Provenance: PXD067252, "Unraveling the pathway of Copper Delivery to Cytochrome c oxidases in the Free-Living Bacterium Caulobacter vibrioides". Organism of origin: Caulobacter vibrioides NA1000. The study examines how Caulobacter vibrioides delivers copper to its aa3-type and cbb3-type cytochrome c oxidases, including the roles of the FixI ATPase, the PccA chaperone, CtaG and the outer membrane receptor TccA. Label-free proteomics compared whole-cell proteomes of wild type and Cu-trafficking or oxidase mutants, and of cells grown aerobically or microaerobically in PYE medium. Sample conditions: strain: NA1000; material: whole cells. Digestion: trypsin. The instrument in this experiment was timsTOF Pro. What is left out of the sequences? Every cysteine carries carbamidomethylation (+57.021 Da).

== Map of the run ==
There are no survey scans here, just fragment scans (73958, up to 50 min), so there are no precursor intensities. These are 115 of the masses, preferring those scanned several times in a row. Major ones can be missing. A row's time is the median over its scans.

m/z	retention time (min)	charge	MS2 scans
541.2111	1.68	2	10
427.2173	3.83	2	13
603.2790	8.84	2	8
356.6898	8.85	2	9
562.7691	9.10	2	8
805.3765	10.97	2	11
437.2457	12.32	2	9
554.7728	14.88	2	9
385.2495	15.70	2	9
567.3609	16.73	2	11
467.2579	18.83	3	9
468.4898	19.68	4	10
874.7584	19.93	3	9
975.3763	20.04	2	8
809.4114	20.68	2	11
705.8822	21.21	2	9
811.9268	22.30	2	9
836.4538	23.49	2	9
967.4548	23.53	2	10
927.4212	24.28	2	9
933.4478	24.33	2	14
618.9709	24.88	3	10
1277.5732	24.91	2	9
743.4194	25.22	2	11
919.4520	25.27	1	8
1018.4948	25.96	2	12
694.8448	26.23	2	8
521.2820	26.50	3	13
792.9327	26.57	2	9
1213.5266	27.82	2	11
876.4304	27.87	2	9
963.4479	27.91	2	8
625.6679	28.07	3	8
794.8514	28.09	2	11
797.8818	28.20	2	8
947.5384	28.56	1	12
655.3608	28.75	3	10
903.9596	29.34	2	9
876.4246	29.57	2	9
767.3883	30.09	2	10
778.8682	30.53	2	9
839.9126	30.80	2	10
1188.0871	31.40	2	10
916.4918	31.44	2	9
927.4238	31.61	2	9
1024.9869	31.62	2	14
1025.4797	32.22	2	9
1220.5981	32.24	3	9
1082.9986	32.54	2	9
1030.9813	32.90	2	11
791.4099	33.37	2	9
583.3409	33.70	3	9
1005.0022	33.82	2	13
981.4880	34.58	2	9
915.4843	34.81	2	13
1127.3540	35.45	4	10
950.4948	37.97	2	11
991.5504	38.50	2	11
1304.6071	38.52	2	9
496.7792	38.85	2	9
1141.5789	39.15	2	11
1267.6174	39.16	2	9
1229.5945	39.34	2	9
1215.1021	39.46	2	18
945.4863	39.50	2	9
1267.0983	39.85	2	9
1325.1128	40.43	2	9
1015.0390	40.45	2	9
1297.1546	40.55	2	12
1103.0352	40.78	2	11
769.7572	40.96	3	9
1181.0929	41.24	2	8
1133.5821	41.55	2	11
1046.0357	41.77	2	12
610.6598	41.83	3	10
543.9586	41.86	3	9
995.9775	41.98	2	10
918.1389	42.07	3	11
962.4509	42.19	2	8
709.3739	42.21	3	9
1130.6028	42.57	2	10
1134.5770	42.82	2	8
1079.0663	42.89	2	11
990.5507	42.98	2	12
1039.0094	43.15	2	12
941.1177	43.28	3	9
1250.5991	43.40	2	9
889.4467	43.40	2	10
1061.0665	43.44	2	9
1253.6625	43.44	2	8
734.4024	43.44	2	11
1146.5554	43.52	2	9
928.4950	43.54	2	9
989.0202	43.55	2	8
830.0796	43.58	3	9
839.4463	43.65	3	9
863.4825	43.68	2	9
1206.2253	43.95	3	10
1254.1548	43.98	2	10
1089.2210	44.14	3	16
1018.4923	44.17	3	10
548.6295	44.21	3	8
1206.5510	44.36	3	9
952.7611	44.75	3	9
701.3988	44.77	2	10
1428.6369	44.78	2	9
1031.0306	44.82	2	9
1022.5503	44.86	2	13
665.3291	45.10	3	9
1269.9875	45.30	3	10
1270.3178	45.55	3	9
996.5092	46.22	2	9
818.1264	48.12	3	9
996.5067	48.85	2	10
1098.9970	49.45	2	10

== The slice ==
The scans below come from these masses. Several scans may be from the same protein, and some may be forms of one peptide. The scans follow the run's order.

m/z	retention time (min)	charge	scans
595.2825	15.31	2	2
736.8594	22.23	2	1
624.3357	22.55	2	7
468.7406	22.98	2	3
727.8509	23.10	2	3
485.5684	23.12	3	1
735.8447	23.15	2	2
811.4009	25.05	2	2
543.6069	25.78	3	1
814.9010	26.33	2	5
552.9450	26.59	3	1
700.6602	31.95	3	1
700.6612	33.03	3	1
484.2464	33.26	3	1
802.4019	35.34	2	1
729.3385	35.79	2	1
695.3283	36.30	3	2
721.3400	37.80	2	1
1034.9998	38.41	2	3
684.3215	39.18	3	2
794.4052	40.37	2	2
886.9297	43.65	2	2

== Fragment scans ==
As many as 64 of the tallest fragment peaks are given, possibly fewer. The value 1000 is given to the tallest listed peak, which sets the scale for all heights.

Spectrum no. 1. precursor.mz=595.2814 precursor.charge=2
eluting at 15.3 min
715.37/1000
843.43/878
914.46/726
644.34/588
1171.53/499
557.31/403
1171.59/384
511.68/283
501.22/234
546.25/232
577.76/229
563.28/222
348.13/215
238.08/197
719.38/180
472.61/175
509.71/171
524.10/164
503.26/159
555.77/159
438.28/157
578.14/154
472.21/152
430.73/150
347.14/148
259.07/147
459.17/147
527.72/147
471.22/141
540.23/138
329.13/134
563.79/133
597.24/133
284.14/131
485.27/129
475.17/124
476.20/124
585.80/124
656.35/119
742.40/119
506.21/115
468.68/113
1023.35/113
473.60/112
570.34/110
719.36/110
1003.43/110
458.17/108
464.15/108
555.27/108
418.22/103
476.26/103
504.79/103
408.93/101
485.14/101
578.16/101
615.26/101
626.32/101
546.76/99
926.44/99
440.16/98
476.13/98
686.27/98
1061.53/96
Peaks accounted for: 557.31 -> y5; 644.34 -> y6 +S; 715.37 -> y7 +A; 843.43 -> y8 +Q; 914.46 -> y9 +A; 347.14 -> b3 +M[Oxidation]QA; 329.13 -> b3-H2O; 615.26 -> b6-H2O
Interpretation: M[Oxidation]QAQASGEVPR
Conf.: high

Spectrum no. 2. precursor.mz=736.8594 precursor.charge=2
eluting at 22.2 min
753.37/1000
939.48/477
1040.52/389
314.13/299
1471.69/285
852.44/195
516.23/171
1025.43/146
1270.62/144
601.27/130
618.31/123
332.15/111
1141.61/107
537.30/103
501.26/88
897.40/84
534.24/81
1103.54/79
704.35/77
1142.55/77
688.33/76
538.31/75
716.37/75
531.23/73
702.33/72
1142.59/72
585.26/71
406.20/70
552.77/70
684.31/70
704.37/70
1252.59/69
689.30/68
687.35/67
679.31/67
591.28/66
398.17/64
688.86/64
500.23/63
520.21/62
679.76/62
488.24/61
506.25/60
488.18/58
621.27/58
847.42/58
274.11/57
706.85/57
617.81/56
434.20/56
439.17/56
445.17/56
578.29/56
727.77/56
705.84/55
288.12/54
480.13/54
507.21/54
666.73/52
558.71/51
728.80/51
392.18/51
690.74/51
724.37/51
Peaks accounted for: 537.30 -> y5; 753.37 -> y7 +SE; 852.44 -> y8 +V; 939.48 -> y9 +S; 1040.52 -> y10 +T; 1270.62 -> y12 +ET; 332.15 -> b3 +TTE; 534.24 -> b5 +TT; 621.27 -> b6 +S; 1252.59 -> y12-H2O; 314.13 -> b3-H2O; 516.23 -> b5-H2O; 702.33 -> b7-H2O
Interpretation: TTETTSVSEGYAVK
Conf.: high

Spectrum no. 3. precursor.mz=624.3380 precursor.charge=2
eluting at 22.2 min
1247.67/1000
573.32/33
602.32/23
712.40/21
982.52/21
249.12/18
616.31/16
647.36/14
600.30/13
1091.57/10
Peaks accounted for: 573.32 -> y5; 249.12 -> b2 +TF; 712.40 -> y6-NH3; 982.52 -> y9-NH3; 1247.67 -> prec
Interpretation: TFAAQRPVAMR
Conf.: low

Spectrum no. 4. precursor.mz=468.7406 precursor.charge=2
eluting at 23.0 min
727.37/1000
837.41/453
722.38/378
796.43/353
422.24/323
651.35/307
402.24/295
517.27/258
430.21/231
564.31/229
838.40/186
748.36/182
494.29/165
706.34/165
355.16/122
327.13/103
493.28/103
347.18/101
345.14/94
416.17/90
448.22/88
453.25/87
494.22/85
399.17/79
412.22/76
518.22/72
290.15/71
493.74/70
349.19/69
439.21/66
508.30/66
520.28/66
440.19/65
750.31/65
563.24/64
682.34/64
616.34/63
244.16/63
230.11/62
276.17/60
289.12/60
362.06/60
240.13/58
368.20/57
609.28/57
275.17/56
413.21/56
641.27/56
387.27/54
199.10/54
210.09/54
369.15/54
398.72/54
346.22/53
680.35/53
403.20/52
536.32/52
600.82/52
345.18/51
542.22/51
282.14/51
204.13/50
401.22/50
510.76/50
Peaks accounted for: 204.13 -> y2 +GK; 422.24 -> y4 +FA; 493.28 -> y5 +A; 564.31 -> y6 +A; 651.35 -> y7 +S; 722.38 -> y8 +A; 837.41 -> y9 +D; 355.16 -> b4-H2O; 290.15 -> AAF internal; 345.14 -> DASA internal
Interpretation: VDASAAFAGK
Conf.: high

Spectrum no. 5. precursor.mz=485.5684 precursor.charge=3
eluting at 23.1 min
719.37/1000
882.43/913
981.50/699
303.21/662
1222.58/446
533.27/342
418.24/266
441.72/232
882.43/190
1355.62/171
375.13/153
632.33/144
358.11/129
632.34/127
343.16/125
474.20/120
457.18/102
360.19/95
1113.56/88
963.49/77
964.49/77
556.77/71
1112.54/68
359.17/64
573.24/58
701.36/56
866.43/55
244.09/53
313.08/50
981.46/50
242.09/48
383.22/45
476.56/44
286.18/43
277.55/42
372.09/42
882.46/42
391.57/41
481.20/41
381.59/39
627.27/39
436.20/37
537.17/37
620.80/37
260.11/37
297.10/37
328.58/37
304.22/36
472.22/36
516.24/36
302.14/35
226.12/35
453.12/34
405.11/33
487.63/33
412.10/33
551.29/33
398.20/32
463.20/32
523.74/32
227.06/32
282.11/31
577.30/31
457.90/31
Peaks accounted for: 303.21 -> y2 +KR; 418.24 -> y3 +D; 533.27 -> y4 +D; 632.33 -> y5 +V; 719.37 -> y6 +S; 360.19 -> y6 2+; 882.43 -> y7 +Y; 441.72 -> y7 2+; 981.50 -> y8 +V; 1112.54 -> y9 +M; 556.77 -> y9 2+; 620.80 -> y10 2+ +Q; 1355.62 -> y11 +D; 343.16 -> b3 +VDQ; 474.20 -> b4 +M; 286.18 -> y2-NH3; 516.24 -> y4-NH3; 701.36 -> y6-H2O; 963.49 -> y8-H2O; 964.49 -> y8-NH3; 1222.58 -> y10-H2O; 457.18 -> b4-NH3; 244.09 -> DQ internal; 260.11 -> QM internal; 359.17 -> QMV internal; 375.13 -> DQM internal
Interpretation: VDQMVYSVDDKR
Conf.: high

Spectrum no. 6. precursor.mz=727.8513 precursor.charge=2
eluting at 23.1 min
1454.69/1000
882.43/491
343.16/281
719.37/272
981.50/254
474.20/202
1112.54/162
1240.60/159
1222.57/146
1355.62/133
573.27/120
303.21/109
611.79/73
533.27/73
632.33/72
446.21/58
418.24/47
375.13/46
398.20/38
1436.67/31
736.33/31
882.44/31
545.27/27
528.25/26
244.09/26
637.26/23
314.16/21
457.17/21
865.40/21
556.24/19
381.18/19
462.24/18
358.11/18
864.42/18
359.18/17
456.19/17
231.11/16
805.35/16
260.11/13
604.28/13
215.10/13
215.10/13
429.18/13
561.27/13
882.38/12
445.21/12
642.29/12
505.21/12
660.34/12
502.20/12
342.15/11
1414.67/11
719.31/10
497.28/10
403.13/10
The same neutral mass as scan 5, in a different charge state and at about the same time. Recurring here: scan 5's y3, y4, y5, y6, y7, y8, y9 and y11.
Peaks accounted for: 303.21 -> y2 +KR; 418.24 -> y3 +D; 533.27 -> y4 +D; 632.33 -> y5 +V; 719.37 -> y6 +S; 882.43 -> y7 +Y; 981.50 -> y8 +V; 1112.54 -> y9 +M; 1240.60 -> y10 +Q; 1355.62 -> y11 +D; 215.10 -> b2 +VD; 343.16 -> b3 +Q; 474.20 -> b4 +M; 573.27 -> b5 +V; 736.33 -> b6 +Y; 864.42 -> y7-H2O; 865.40 -> y7-NH3; 1222.57 -> y10-H2O; 611.79 -> y10-H2O 2+; 456.19 -> b4-H2O; 457.17 -> b4-NH3; 556.24 -> b5-NH3; 719.31 -> b6-NH3; 805.35 -> b7-H2O; 446.21 -> a4; 545.27 -> a5; 1454.69 -> prec; 260.11 -> QM internal; 359.18 -> QMV internal; 375.13 -> DQM internal
Interpretation: VDQMVYSVDDKR
Conf.: high

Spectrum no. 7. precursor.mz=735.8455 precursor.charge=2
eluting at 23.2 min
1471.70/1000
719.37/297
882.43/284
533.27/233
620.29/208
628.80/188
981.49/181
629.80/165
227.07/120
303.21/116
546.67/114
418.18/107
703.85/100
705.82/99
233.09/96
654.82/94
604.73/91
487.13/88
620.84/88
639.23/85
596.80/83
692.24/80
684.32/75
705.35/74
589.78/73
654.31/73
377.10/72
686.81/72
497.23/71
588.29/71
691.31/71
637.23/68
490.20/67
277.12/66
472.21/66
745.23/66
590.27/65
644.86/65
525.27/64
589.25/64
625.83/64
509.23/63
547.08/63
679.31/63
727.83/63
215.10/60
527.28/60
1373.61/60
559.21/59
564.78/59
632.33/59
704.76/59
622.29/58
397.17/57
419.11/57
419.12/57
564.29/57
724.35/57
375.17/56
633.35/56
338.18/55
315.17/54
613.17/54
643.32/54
Compared with scan 6, the neutral mass is about 15.99 Da heavier. The peaks in common include scan 6's b2, y2, y4, y5, y6, y7 and y8. Moved by the same mass: that scan's b4 to 490.20.
Peaks accounted for: 303.21 -> y2 +KR; 533.27 -> y4 +DD; 632.33 -> y5 +V; 719.37 -> y6 +S; 882.43 -> y7 +Y; 981.49 -> y8 +V; 564.78 -> y9 2+ +M[Oxidation]; 628.80 -> y10 2+ +Q; 215.10 -> b2 +VD; 490.20 -> b4 +QM[Oxidation]; 596.80 -> y10-CH4SO 2+; 620.29 -> y10-NH3 2+; 525.27 -> b5-CH4SO; 315.17 -> a3; 703.85 -> prec-CH4SO 2+; 375.17 -> QM[Oxidation]V internal
Interpretation: VDQM[Oxidation]VYSVDDKR
Conf.: high

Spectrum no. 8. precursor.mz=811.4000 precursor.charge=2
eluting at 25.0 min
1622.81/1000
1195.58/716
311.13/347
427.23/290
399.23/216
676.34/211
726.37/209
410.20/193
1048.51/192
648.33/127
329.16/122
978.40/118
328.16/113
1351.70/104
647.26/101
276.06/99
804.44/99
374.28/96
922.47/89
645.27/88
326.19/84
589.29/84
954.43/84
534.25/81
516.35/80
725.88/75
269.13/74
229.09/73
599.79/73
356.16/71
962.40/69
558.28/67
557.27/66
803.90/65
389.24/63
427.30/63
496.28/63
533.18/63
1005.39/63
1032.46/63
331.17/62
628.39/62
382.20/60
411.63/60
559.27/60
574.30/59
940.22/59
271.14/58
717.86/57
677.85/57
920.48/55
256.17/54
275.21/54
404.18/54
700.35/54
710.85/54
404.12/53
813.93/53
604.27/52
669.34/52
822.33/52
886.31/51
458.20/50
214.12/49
Peaks accounted for: 275.21 -> y2 +KK; 374.28 -> y3 +V; 516.35 -> y5 +AA; 804.44 -> y7 +CQ; 1048.51 -> y9 +ED; 1195.58 -> y10 +F; 676.34 -> y12 2+ +GV; 725.88 -> y13 2+ +V; 271.14 -> b3 +GNV; 328.16 -> b4 +G; 427.23 -> b5 +V; 574.30 -> b6 +F; 978.40 -> b9 +EDC; 427.30 -> y4-H2O; 589.29 -> y10-H2O 2+; 311.13 -> b4-NH3; 410.20 -> b5-NH3; 557.27 -> b6-NH3; 256.17 -> VGV internal; 404.12 -> DCQ internal
Interpretation: GNVGVFEDCQAAVKK
Conf.: high

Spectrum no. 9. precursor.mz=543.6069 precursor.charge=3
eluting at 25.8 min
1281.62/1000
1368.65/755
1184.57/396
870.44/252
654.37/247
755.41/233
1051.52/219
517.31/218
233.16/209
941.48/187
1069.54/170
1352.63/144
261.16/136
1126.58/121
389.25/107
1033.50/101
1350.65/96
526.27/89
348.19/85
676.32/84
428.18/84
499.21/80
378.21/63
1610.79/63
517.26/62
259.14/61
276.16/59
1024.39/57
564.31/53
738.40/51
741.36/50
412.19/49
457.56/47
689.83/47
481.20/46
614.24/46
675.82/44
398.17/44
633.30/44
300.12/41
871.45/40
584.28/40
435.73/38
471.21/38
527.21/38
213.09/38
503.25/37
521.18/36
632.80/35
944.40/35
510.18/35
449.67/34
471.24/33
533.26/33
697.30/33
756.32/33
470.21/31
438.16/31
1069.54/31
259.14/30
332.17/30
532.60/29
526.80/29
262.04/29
Peaks accounted for: 276.16 -> y2 +TR; 389.25 -> y3 +I; 517.31 -> y4 +Q; 654.37 -> y5 +H; 755.41 -> y6 +T; 378.21 -> y6 2+; 870.44 -> y7 +D; 435.73 -> y7 2+; 941.48 -> y8 +A; 471.24 -> y8 2+; 1069.54 -> y9 +Q; 1184.57 -> y10 +D; 1281.62 -> y11 +P; 1368.65 -> y12 +S; 741.36 -> y13 2+ +L; 261.16 -> b2 +FL; 348.19 -> b3 +S; 259.14 -> y2-NH3; 738.40 -> y6-NH3; 1051.52 -> y9-H2O; 526.27 -> y9-H2O 2+; 584.28 -> y10-NH3 2+; 632.80 -> y11-NH3 2+; 1350.65 -> y12-H2O; 675.82 -> y12-H2O 2+; 676.32 -> y12-NH3 2+; 233.16 -> a2; 300.12 -> SPD internal; 428.18 -> SPDQ internal; 633.30 -> y11-NH3 2+ 13C
Interpretation: FLSPDQADTHQITR
Conf.: high

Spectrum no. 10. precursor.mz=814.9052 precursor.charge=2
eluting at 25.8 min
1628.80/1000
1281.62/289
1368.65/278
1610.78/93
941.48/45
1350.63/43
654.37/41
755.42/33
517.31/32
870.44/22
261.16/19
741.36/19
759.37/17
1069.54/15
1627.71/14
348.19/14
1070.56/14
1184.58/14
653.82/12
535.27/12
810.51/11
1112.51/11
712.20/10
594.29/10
The same neutral mass as scan 9, at another charge and at about the same time. The peaks in common include that scan's y6, y7, y8, y9, y10, y11, y12 and y13 2+.
Peaks accounted for: 517.31 -> y4; 654.37 -> y5 +H; 755.42 -> y6 +T; 870.44 -> y7 +D; 941.48 -> y8 +A; 1069.54 -> y9 +Q; 535.27 -> y9 2+; 1184.58 -> y10 +D; 1281.62 -> y11 +P; 1368.65 -> y12 +S; 741.36 -> y13 2+ +L; 261.16 -> b2 +FL; 348.19 -> b3 +S; 759.37 -> b7; 1112.51 -> b10 +DTH; 1350.63 -> y12-H2O; 1628.80 -> prec
Interpretation: FLSPDQADTHQITR
Conf.: high

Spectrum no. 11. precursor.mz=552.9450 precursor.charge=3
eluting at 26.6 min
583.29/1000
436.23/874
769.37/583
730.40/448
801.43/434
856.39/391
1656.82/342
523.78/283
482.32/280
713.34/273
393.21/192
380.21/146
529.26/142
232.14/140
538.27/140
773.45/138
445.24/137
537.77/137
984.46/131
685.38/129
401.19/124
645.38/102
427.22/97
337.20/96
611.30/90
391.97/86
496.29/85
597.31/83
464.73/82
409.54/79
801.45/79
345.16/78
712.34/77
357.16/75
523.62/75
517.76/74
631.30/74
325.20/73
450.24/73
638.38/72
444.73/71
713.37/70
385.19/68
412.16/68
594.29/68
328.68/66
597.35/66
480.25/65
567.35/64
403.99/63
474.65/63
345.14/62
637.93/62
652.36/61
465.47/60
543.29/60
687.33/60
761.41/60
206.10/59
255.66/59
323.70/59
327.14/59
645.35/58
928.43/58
Peaks accounted for: 232.14 -> y2 +GR; 436.23 -> y4 +GF; 583.29 -> y5 +F; 712.34 -> y6 +E; 769.37 -> y7 +G; 385.19 -> y7 2+; 856.39 -> y8 +S; 984.46 -> y10 +GA; 255.66 -> b5 2+; 337.20 -> b6 2+ +Y; 730.40 -> b7 +G; 801.43 -> b8 +A; 444.73 -> b9 2+ +S; 537.77 -> b11 2+ +GE; 611.30 -> b12 2+ +F; 713.34 -> b14 2+ +GF; 328.68 -> b6-NH3 2+; 713.37 -> b7-NH3; 464.73 -> b10-NH3 2+; 529.26 -> b11-NH3 2+; 631.30 -> b13-NH3 2+; 773.45 -> a8; 1656.82 -> prec; 345.14 -> ASGE internal; 538.27 -> b11 2+ 13C
Interpretation: KRPGAYGASGEFGFGR
Conf.: high

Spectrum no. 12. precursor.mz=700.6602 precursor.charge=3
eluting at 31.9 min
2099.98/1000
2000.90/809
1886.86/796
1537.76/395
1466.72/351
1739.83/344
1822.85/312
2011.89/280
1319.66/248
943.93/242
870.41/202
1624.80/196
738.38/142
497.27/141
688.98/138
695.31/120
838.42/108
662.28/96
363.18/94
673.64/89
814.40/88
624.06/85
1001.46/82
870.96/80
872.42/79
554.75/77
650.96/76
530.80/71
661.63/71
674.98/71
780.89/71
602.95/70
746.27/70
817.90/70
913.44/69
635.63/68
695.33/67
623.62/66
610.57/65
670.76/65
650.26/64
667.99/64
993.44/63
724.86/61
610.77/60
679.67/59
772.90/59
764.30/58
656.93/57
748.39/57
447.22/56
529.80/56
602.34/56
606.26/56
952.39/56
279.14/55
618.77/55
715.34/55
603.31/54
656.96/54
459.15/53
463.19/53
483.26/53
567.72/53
Peaks accounted for: 363.18 -> y3 +GMR; 529.80 -> y9 2+; 603.31 -> y10 2+ +M[Oxidation]; 1319.66 -> y11 +N; 1466.72 -> y12 +F; 1537.76 -> y13 +A; 1624.80 -> y14 +S; 1739.83 -> y15 +D; 870.41 -> y15 2+; 1886.86 -> y16 +M[Oxidation]; 943.93 -> y16 2+; 2000.90 -> y17 +N; 650.26 -> b11 2+; 724.86 -> y12-H2O 2+; 838.42 -> y15-CH4SO 2+; 1822.85 -> y16-CH4SO; 459.15 -> b4-NH3; 764.30 -> b7-NH3; 2099.98 -> prec
Interpretation: VNM[Oxidation]DSAFNM[Oxidation]TRPVIEGMR
Conf.: fairly high
Runners-up: VNM[Oxidation]DSAFNMTRPVIEGM[Oxidation]R - very low
The fragments leave the site open.

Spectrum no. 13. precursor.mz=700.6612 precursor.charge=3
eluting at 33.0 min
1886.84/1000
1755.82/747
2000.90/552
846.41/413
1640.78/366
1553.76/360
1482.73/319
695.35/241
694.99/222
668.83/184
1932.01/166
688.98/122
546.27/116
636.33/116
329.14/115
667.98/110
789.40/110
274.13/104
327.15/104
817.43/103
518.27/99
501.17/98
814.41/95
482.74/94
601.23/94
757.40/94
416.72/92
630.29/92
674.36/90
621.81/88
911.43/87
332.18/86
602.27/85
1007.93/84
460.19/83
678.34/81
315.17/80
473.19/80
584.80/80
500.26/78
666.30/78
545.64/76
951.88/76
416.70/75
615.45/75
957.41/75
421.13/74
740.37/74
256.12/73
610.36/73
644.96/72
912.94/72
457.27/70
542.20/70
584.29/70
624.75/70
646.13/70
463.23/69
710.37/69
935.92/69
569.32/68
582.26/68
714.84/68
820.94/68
Peaks accounted for: 817.43 -> y7; 1482.73 -> y12; 1553.76 -> y13 +A; 1640.78 -> y14 +S; 1755.82 -> y15 +D; 1886.84 -> y16 +M; 2000.90 -> y17 +N; 460.19 -> b4; 327.15 -> b3-H2O; 601.23 -> b6-NH3; 694.99 -> prec-NH3 3+
Interpretation: VNMDSAFNM[Oxidation]TRPVIEGM[Oxidation]R
Conf.: fairly high

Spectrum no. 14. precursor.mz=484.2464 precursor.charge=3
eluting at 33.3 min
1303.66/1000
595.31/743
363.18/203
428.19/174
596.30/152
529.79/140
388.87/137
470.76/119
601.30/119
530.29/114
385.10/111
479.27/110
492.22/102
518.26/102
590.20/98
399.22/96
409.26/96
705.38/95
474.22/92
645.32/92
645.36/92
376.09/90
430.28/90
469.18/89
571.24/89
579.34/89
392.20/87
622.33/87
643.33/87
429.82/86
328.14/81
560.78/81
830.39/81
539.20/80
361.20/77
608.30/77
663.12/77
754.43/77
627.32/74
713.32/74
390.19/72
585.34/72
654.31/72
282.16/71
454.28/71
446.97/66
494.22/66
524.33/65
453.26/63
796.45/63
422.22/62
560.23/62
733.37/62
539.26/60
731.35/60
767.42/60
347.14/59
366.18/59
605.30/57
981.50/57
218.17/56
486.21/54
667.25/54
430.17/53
Peaks accounted for: 363.18 -> y3 +GMR; 492.22 -> y4 +E; 605.30 -> y5 +I; 479.27 -> y8 2+ +RPV; 529.79 -> y9 2+ +T; 595.31 -> y10 2+ +M; 1303.66 -> y11 +N; 494.22 -> b4; 474.22 -> y4-H2O; 470.76 -> y8-NH3 2+; 643.33 -> y11-H2O 2+
Interpretation: FNMTRPVIEGMR
Conf.: high

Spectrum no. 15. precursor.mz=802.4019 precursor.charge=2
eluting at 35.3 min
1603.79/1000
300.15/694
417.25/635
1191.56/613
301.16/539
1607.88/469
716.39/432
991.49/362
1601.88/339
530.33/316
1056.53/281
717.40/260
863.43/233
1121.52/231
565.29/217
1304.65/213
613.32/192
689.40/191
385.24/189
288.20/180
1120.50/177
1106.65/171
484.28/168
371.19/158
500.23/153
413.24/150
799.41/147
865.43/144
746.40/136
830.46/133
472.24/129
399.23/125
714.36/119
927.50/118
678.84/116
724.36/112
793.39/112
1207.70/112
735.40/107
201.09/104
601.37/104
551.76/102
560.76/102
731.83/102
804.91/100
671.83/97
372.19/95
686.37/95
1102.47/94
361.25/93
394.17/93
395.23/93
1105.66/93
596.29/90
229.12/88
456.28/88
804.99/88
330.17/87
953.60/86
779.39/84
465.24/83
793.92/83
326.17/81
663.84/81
Peaks accounted for: 288.20 -> y2 +IR; 417.25 -> y3 +E; 530.33 -> y4 +I; 601.37 -> y5 +A; 716.39 -> y6 +D; 863.43 -> y7 +M[Oxidation]; 991.49 -> y8 +Q; 560.76 -> y9 2+ +E; 1191.56 -> y10 +A; 596.29 -> y10 2+; 1304.65 -> y11 +L; 300.15 -> b3 +LAD; 413.24 -> b4 +L; 484.28 -> b5 +A; 613.32 -> b6 +E; 399.23 -> y3-H2O; 1056.53 -> y9-CH4SO; 551.76 -> y9-H2O 2+; 395.23 -> b4-H2O; 724.36 -> b7-NH3; 385.24 -> a4; 793.39 -> prec-H2O 2+; 1603.79 -> prec; 201.09 -> AE internal; 371.19 -> ADLA internal
Interpretation: LADLAEQM[Oxidation]DAIEIR
Conf.: high

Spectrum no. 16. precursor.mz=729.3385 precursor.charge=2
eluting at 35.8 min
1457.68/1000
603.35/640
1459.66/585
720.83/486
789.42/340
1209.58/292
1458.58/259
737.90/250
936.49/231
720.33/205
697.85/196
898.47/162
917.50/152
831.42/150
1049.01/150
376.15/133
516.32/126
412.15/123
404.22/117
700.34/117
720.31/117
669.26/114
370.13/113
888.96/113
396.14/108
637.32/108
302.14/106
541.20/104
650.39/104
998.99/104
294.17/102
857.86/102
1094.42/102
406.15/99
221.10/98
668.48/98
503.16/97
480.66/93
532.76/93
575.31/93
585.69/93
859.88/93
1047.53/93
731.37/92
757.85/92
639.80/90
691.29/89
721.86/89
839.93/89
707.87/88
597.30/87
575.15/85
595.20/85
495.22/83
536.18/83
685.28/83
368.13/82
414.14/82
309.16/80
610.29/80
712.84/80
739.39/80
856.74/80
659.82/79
Peaks accounted for: 516.32 -> y4; 603.35 -> y5 +S; 789.42 -> y6 +W; 917.50 -> y7 +Q; 1209.58 -> y9 +YE; 412.15 -> b3 +M[Oxidation]TY; 541.20 -> b4 +E; 669.26 -> b5 +Q; 221.10 -> a2; 720.33 -> prec-H2O 2+; 720.83 -> prec-NH3 2+; 1457.68 -> prec
Interpretation: M[Oxidation]TYEQWSEVIR
Conf.: high

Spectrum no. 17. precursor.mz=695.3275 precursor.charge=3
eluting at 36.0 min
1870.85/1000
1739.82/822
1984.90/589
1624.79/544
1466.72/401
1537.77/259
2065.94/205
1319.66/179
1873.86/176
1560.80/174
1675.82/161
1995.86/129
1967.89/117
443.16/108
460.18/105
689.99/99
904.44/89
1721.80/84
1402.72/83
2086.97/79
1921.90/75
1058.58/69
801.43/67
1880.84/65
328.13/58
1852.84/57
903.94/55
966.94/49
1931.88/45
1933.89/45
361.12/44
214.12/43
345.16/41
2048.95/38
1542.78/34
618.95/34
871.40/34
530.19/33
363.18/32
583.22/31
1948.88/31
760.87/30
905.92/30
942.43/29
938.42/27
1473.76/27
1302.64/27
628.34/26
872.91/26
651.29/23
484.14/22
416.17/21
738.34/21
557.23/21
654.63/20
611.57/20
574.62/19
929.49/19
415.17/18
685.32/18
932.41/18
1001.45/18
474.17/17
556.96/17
Relative to scan 12, the neutral mass is about 16.00 Da lighter. Recurring here: scan 12's y3, y11, y12, y13, y14 and y15. Moved by the same mass: scan 12's y16 to 1870.85, y17 to 1984.90.
Peaks accounted for: 363.18 -> y3 +GMR; 801.43 -> y7; 1058.58 -> y9 +TR; 1319.66 -> y11 +NM[Oxidation]; 1466.72 -> y12 +F; 1537.77 -> y13 +A; 1624.79 -> y14 +S; 1739.82 -> y15 +D; 1870.85 -> y16 +M; 1984.90 -> y17 +N; 214.12 -> b2 +VN; 345.16 -> b3 +M; 460.18 -> b4 +D; 1721.80 -> b15; 1302.64 -> y11-NH3; 1402.72 -> y12-CH4SO; 1473.76 -> y13-CH4SO; 760.87 -> y13-NH3 2+; 1560.80 -> y14-CH4SO; 1675.82 -> y15-CH4SO; 1852.84 -> y16-H2O; 1967.89 -> y17-NH3; 328.13 -> b3-NH3; 443.16 -> b4-NH3; 530.19 -> b5-NH3; 361.12 -> NMD internal
Interpretation: VNMDSAFNM[Oxidation]TRPVIEGMR
Conf.: high

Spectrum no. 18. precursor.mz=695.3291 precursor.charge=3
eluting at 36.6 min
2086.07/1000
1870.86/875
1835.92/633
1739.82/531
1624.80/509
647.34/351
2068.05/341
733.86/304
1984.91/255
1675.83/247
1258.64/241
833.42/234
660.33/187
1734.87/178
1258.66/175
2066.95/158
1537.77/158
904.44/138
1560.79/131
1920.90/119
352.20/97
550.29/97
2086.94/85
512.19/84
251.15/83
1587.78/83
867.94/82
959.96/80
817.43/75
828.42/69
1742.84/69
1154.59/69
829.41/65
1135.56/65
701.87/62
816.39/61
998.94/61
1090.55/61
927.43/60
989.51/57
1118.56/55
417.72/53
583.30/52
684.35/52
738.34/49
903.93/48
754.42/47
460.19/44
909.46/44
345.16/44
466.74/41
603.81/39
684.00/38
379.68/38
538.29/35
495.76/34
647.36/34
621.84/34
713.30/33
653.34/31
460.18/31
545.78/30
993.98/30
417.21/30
Same precursor as scan 17. A modification may sit on another residue here, which would move the fragments between the two sites. Recurring here: scan 17's b3, y13, y14, y15, y16 and y17.
Peaks accounted for: 817.43 -> y7; 660.33 -> y11 2+; 733.86 -> y12 2+ +F; 1537.77 -> y13 +A; 1624.80 -> y14 +S; 1739.82 -> y15 +D; 1870.86 -> y16 +M; 1984.91 -> y17 +N; 345.16 -> b3 +VNM; 701.87 -> y12-CH4SO 2+; 1560.79 -> y14-CH4SO; 1675.83 -> y15-CH4SO; 927.43 -> y16-NH3 2+; 1920.90 -> y17-CH4SO
Interpretation: VNMDSAFNMTRPVIEGM[Oxidation]R
Conf.: fairly high
Runners-up: VNMDSAFNM[Oxidation]TRPVIEGMR - very low
The fragments leave the site open.
Probable co-eluting peptide: IHTFTIDPATGVWPTHHR (3+, m/z 696.03): 251.15 -> b2; 352.20 -> b3; 550.29 -> y4; 647.34 -> y5; 828.42 -> b7; 833.42 -> y6; 989.51 -> y8; 1090.55 -> y9; 1734.87 -> y15; 1835.92 -> y16

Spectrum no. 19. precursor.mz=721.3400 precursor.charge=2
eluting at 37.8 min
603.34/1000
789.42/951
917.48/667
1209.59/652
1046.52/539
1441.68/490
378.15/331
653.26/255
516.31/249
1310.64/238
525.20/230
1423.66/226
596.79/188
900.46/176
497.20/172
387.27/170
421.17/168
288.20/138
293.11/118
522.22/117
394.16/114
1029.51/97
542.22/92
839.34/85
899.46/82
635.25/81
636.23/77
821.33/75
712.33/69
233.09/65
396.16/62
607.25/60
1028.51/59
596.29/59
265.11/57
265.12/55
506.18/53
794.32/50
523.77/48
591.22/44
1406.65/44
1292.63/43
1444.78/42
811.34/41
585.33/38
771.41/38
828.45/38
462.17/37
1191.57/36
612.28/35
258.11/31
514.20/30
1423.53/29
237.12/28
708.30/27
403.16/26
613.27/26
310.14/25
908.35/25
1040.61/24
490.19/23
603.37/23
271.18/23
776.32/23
Against scan 16, this peptide measures about 16.00 Da lighter. The peaks in common include scan 16's y4, y5, y6, y7 and y9. Moved by the same mass: that scan's b3 to 396.16, b4 to 525.20, b5 to 653.26.
Peaks accounted for: 288.20 -> y2 +IR; 387.27 -> y3 +V; 516.31 -> y4 +E; 603.34 -> y5 +S; 789.42 -> y6 +W; 917.48 -> y7 +Q; 1046.52 -> y8 +E; 523.77 -> y8 2+; 1209.59 -> y9 +Y; 1310.64 -> y10 +T; 233.09 -> b2 +MT; 396.16 -> b3 +Y; 525.20 -> b4 +E; 653.26 -> b5 +Q; 839.34 -> b6 +W; 271.18 -> y2-NH3; 585.33 -> y5-H2O; 771.41 -> y6-H2O; 899.46 -> y7-H2O; 900.46 -> y7-NH3; 1028.51 -> y8-H2O; 1029.51 -> y8-NH3; 1191.57 -> y9-H2O; 596.29 -> y9-H2O 2+; 596.79 -> y9-NH3 2+; 1292.63 -> y10-H2O; 378.15 -> b3-H2O; 635.25 -> b5-H2O; 636.23 -> b5-NH3; 821.33 -> b6-H2O; 908.35 -> b7-H2O; 497.20 -> a4; 811.34 -> a6; 712.33 -> prec-H2O 2+; 1441.68 -> prec; 237.12 -> TY-CO internal; 258.11 -> EQ internal; 265.12 -> TY internal; 293.11 -> YE internal; 394.16 -> TYE internal; 403.16 -> WSE internal; 421.17 -> YEQ internal; 522.22 -> TYEQ internal; 607.25 -> YEQW internal
Interpretation: MTYEQWSEVIR
Conf.: high

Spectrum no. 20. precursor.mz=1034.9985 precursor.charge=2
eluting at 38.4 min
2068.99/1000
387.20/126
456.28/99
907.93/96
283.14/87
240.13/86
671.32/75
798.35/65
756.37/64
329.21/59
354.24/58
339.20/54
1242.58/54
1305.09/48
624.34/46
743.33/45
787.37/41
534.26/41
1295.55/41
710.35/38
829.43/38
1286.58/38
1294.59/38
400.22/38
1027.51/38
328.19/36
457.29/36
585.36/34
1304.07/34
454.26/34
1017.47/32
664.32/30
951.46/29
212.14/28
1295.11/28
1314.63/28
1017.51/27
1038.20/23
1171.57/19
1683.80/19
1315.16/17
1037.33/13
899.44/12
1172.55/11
Peaks accounted for: 387.20 -> y3 +PDR; 534.26 -> y4 +F; 899.44 -> y7 +LDH; 1242.58 -> y10 +DLD; 743.33 -> y13 2+ +GDA; 456.28 -> b5; 798.35 -> y14-H2O 2+; 240.13 -> b3-H2O; 339.20 -> b4-H2O; 624.34 -> b7-NH3; 2068.99 -> prec
Interpretation: GLSVVQGDADLDLDHFPDR
Conf.: fairly high

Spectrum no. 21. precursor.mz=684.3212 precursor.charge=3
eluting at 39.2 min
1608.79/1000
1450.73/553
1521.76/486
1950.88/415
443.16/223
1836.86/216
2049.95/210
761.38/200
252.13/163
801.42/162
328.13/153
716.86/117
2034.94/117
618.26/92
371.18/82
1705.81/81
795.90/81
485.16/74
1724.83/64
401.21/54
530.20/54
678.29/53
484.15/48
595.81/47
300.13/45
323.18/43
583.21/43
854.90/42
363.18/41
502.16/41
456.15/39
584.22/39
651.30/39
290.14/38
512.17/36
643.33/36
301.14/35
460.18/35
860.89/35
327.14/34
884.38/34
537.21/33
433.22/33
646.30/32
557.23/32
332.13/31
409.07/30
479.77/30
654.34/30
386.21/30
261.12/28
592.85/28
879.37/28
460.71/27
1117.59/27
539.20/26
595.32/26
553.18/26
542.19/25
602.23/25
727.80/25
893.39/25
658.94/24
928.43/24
Peaks accounted for: 363.18 -> y3 +GMR; 801.42 -> y7; 401.21 -> y7 2+; 595.32 -> y10 2+ +MTR; 1450.73 -> y12 +FN; 1521.76 -> y13 +A; 761.38 -> y13 2+; 1608.79 -> y14 +S; 651.30 -> y17 3+ +N[Ammonia-loss]MD; 328.13 -> b3 +VN[Ammonia-loss]M; 443.16 -> b4 +D; 530.20 -> b5 +S; 643.33 -> y11-H2O 2+; 716.86 -> y12-H2O 2+; 795.90 -> y14-H2O 2+; 1705.81 -> y15-H2O; 1836.86 -> y16-H2O; 512.17 -> b5-H2O; 583.21 -> b6-H2O; 300.13 -> a3
Interpretation: VN[Ammonia-loss]MDSAFNMTRPVIEGMR
Conf.: low

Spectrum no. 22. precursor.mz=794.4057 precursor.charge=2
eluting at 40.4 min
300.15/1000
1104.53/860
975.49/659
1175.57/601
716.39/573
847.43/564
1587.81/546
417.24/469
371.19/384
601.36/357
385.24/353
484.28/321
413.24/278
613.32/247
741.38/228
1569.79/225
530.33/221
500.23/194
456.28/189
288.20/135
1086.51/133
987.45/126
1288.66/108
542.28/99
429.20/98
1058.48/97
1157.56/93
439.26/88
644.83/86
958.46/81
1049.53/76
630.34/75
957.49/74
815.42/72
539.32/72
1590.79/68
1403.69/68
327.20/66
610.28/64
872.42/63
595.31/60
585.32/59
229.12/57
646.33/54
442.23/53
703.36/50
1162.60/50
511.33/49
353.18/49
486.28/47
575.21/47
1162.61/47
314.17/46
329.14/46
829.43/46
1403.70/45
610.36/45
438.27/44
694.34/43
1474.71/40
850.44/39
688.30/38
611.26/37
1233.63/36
Relative to scan 15, this peptide measures about 15.99 Da lighter. The peaks in common include scan 15's b4, b5, b6, y2, y3, y4, y5 and y6. Shifted by that mass: scan 15's y7 to 847.43, y8 to 975.49, y10 to 1175.57, y11 to 1288.66.
Peaks accounted for: 288.20 -> y2 +IR; 417.24 -> y3 +E; 530.33 -> y4 +I; 601.36 -> y5 +A; 716.39 -> y6 +D; 847.43 -> y7 +M; 975.49 -> y8 +Q; 1104.53 -> y9 +E; 1175.57 -> y10 +A; 1288.66 -> y11 +L; 644.83 -> y11 2+; 1403.69 -> y12 +D; 1474.71 -> y13 +A; 300.15 -> b3 +LAD; 413.24 -> b4 +L; 484.28 -> b5 +A; 613.32 -> b6 +E; 741.38 -> b7 +Q; 872.42 -> b8 +M; 987.45 -> b9 +D; 1058.48 -> b10 +A; 957.49 -> y8-H2O; 958.46 -> y8-NH3; 1086.51 -> y9-H2O; 1157.56 -> y10-H2O; 595.31 -> b6-H2O; 385.24 -> a4; 456.28 -> a5; 585.32 -> a6; 1587.81 -> prec; 229.12 -> DL internal; 314.17 -> LAE internal; 329.14 -> AEQ internal; 371.19 -> ADLA internal; 429.20 -> DLAE internal; 442.23 -> LAEQ internal
Interpretation: LADLAEQMDAIEIR
Conf.: high

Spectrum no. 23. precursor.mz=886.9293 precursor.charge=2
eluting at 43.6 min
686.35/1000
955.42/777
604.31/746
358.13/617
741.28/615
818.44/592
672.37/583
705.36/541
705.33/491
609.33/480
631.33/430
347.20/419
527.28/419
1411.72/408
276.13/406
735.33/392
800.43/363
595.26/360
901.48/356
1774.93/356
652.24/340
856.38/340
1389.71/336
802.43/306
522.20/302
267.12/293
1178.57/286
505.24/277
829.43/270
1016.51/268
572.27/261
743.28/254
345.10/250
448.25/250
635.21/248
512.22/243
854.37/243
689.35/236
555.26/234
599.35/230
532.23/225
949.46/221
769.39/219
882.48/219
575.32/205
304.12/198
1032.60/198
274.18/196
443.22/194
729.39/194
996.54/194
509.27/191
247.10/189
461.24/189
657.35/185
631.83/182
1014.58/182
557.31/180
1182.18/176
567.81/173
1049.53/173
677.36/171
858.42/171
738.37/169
Peaks accounted for: 512.22 -> y4; 741.28 -> y7 +N[Deamidated]GG; 854.37 -> y8 +L; 955.42 -> y9 +T; 276.13 -> b3 +AGF; 604.31 -> b7; 705.36 -> b8 +T; 818.44 -> b9 +L; 1389.71 -> b15; 800.43 -> b9-H2O; 901.48 -> b10-H2O; 677.36 -> a8; 358.13 -> N[Deamidated]GGQ internal
Interpretation: AGFVTGATLTLN[Deamidated]GGQYMA
Conf.: fairly high

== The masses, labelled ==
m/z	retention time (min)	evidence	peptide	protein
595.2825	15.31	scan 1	M[Oxidation]QAQASGEVPR	Curli production assembly/transport component csgg (A0A0H3CBG3)
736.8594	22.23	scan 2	TTETTSVSEGYAVK	Curli production assembly/transport component csgg (A0A0H3CBG3)
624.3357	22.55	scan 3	TFAAQRPVAMR (uncertain)	Curli production assembly/transport component csgg (A0A0H3CBG3), if the peptide is right
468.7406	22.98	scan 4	VDASAAFAGK	Methyltransferase (A0A0H3C502)
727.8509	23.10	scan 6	VDQMVYSVDDKR	metG
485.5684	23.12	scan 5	VDQMVYSVDDKR	metG
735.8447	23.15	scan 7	VDQM[Oxidation]VYSVDDKR	metG
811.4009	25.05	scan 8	GNVGVFEDCQAAVKK	Acetoacetyl-CoA reductase (A0A0H3C629)
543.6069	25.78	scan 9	FLSPDQADTHQITR	ftsW
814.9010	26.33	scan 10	FLSPDQADTHQITR	ftsW
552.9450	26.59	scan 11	KRPGAYGASGEFGFGR	ftsW
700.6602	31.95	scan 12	VNM[Oxidation]DSAFNM[Oxidation]TRPVIEGMR (site uncertain)	Acetoacetyl-CoA reductase (A0A0H3C629)
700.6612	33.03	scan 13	VNMDSAFNM[Oxidation]TRPVIEGM[Oxidation]R	Acetoacetyl-CoA reductase (A0A0H3C629)
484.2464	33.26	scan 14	FNMTRPVIEGMR	Acetoacetyl-CoA reductase (A0A0H3C629)
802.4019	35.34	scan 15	LADLAEQM[Oxidation]DAIEIR	metG
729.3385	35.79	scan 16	M[Oxidation]TYEQWSEVIR	Acetoacetyl-CoA reductase (A0A0H3C629)
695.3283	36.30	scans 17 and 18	VNMDSAFNM[Oxidation]TRPVIEGMR	Acetoacetyl-CoA reductase (A0A0H3C629)
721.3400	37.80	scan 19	MTYEQWSEVIR	Acetoacetyl-CoA reductase (A0A0H3C629)
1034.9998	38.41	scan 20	GLSVVQGDADLDLDHFPDR	Methyltransferase (A0A0H3C502)
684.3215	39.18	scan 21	VN[Ammonia-loss]MDSAFNMTRPVIEGMR (only a guess)	Acetoacetyl-CoA reductase (A0A0H3C629), if the peptide is right
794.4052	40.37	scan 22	LADLAEQMDAIEIR	metG
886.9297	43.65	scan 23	AGFVTGATLTLN[Deamidated]GGQYMA	Acetoacetyl-CoA reductase (A0A0H3C629)

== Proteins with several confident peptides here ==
- Scans 1 and 2: 2 peptides of Curli production assembly/transport component csgg (CCNA_02207, A0A0H3CBG3). These scans cover residues 34-44 and 180-193 of its 316 residues. Scan 3 may belong here too.
- Scans 4 and 20: 2 peptides of Methyltransferase (CCNA_00558, A0A0H3C502). These scans cover residues 61-79 and 167-176 of its 221 residues.
- Scans 5, 6, 7, 15 and 22: 2 peptides of Methionine--tRNA ligase (metG, B8H5U4). These scans cover residues 121-132 and 438-451 of its 569 residues.
- Scans 8, 12, 13, 14, 16, 17, 18, 19 and 23: 5 peptides of Acetoacetyl-CoA reductase (CCNA_00545, A0A0H3C629). These scans cover residues 54-68, 94-122 and 223-240 of its 240 residues. Scan 21 may belong here too.
- Scans 9, 10 and 11: 2 peptides of Probable peptidoglycan glycosyltransferase FtsW (ftsW, B8H092). These scans cover residues 229-242 and 372-387 of its 390 residues.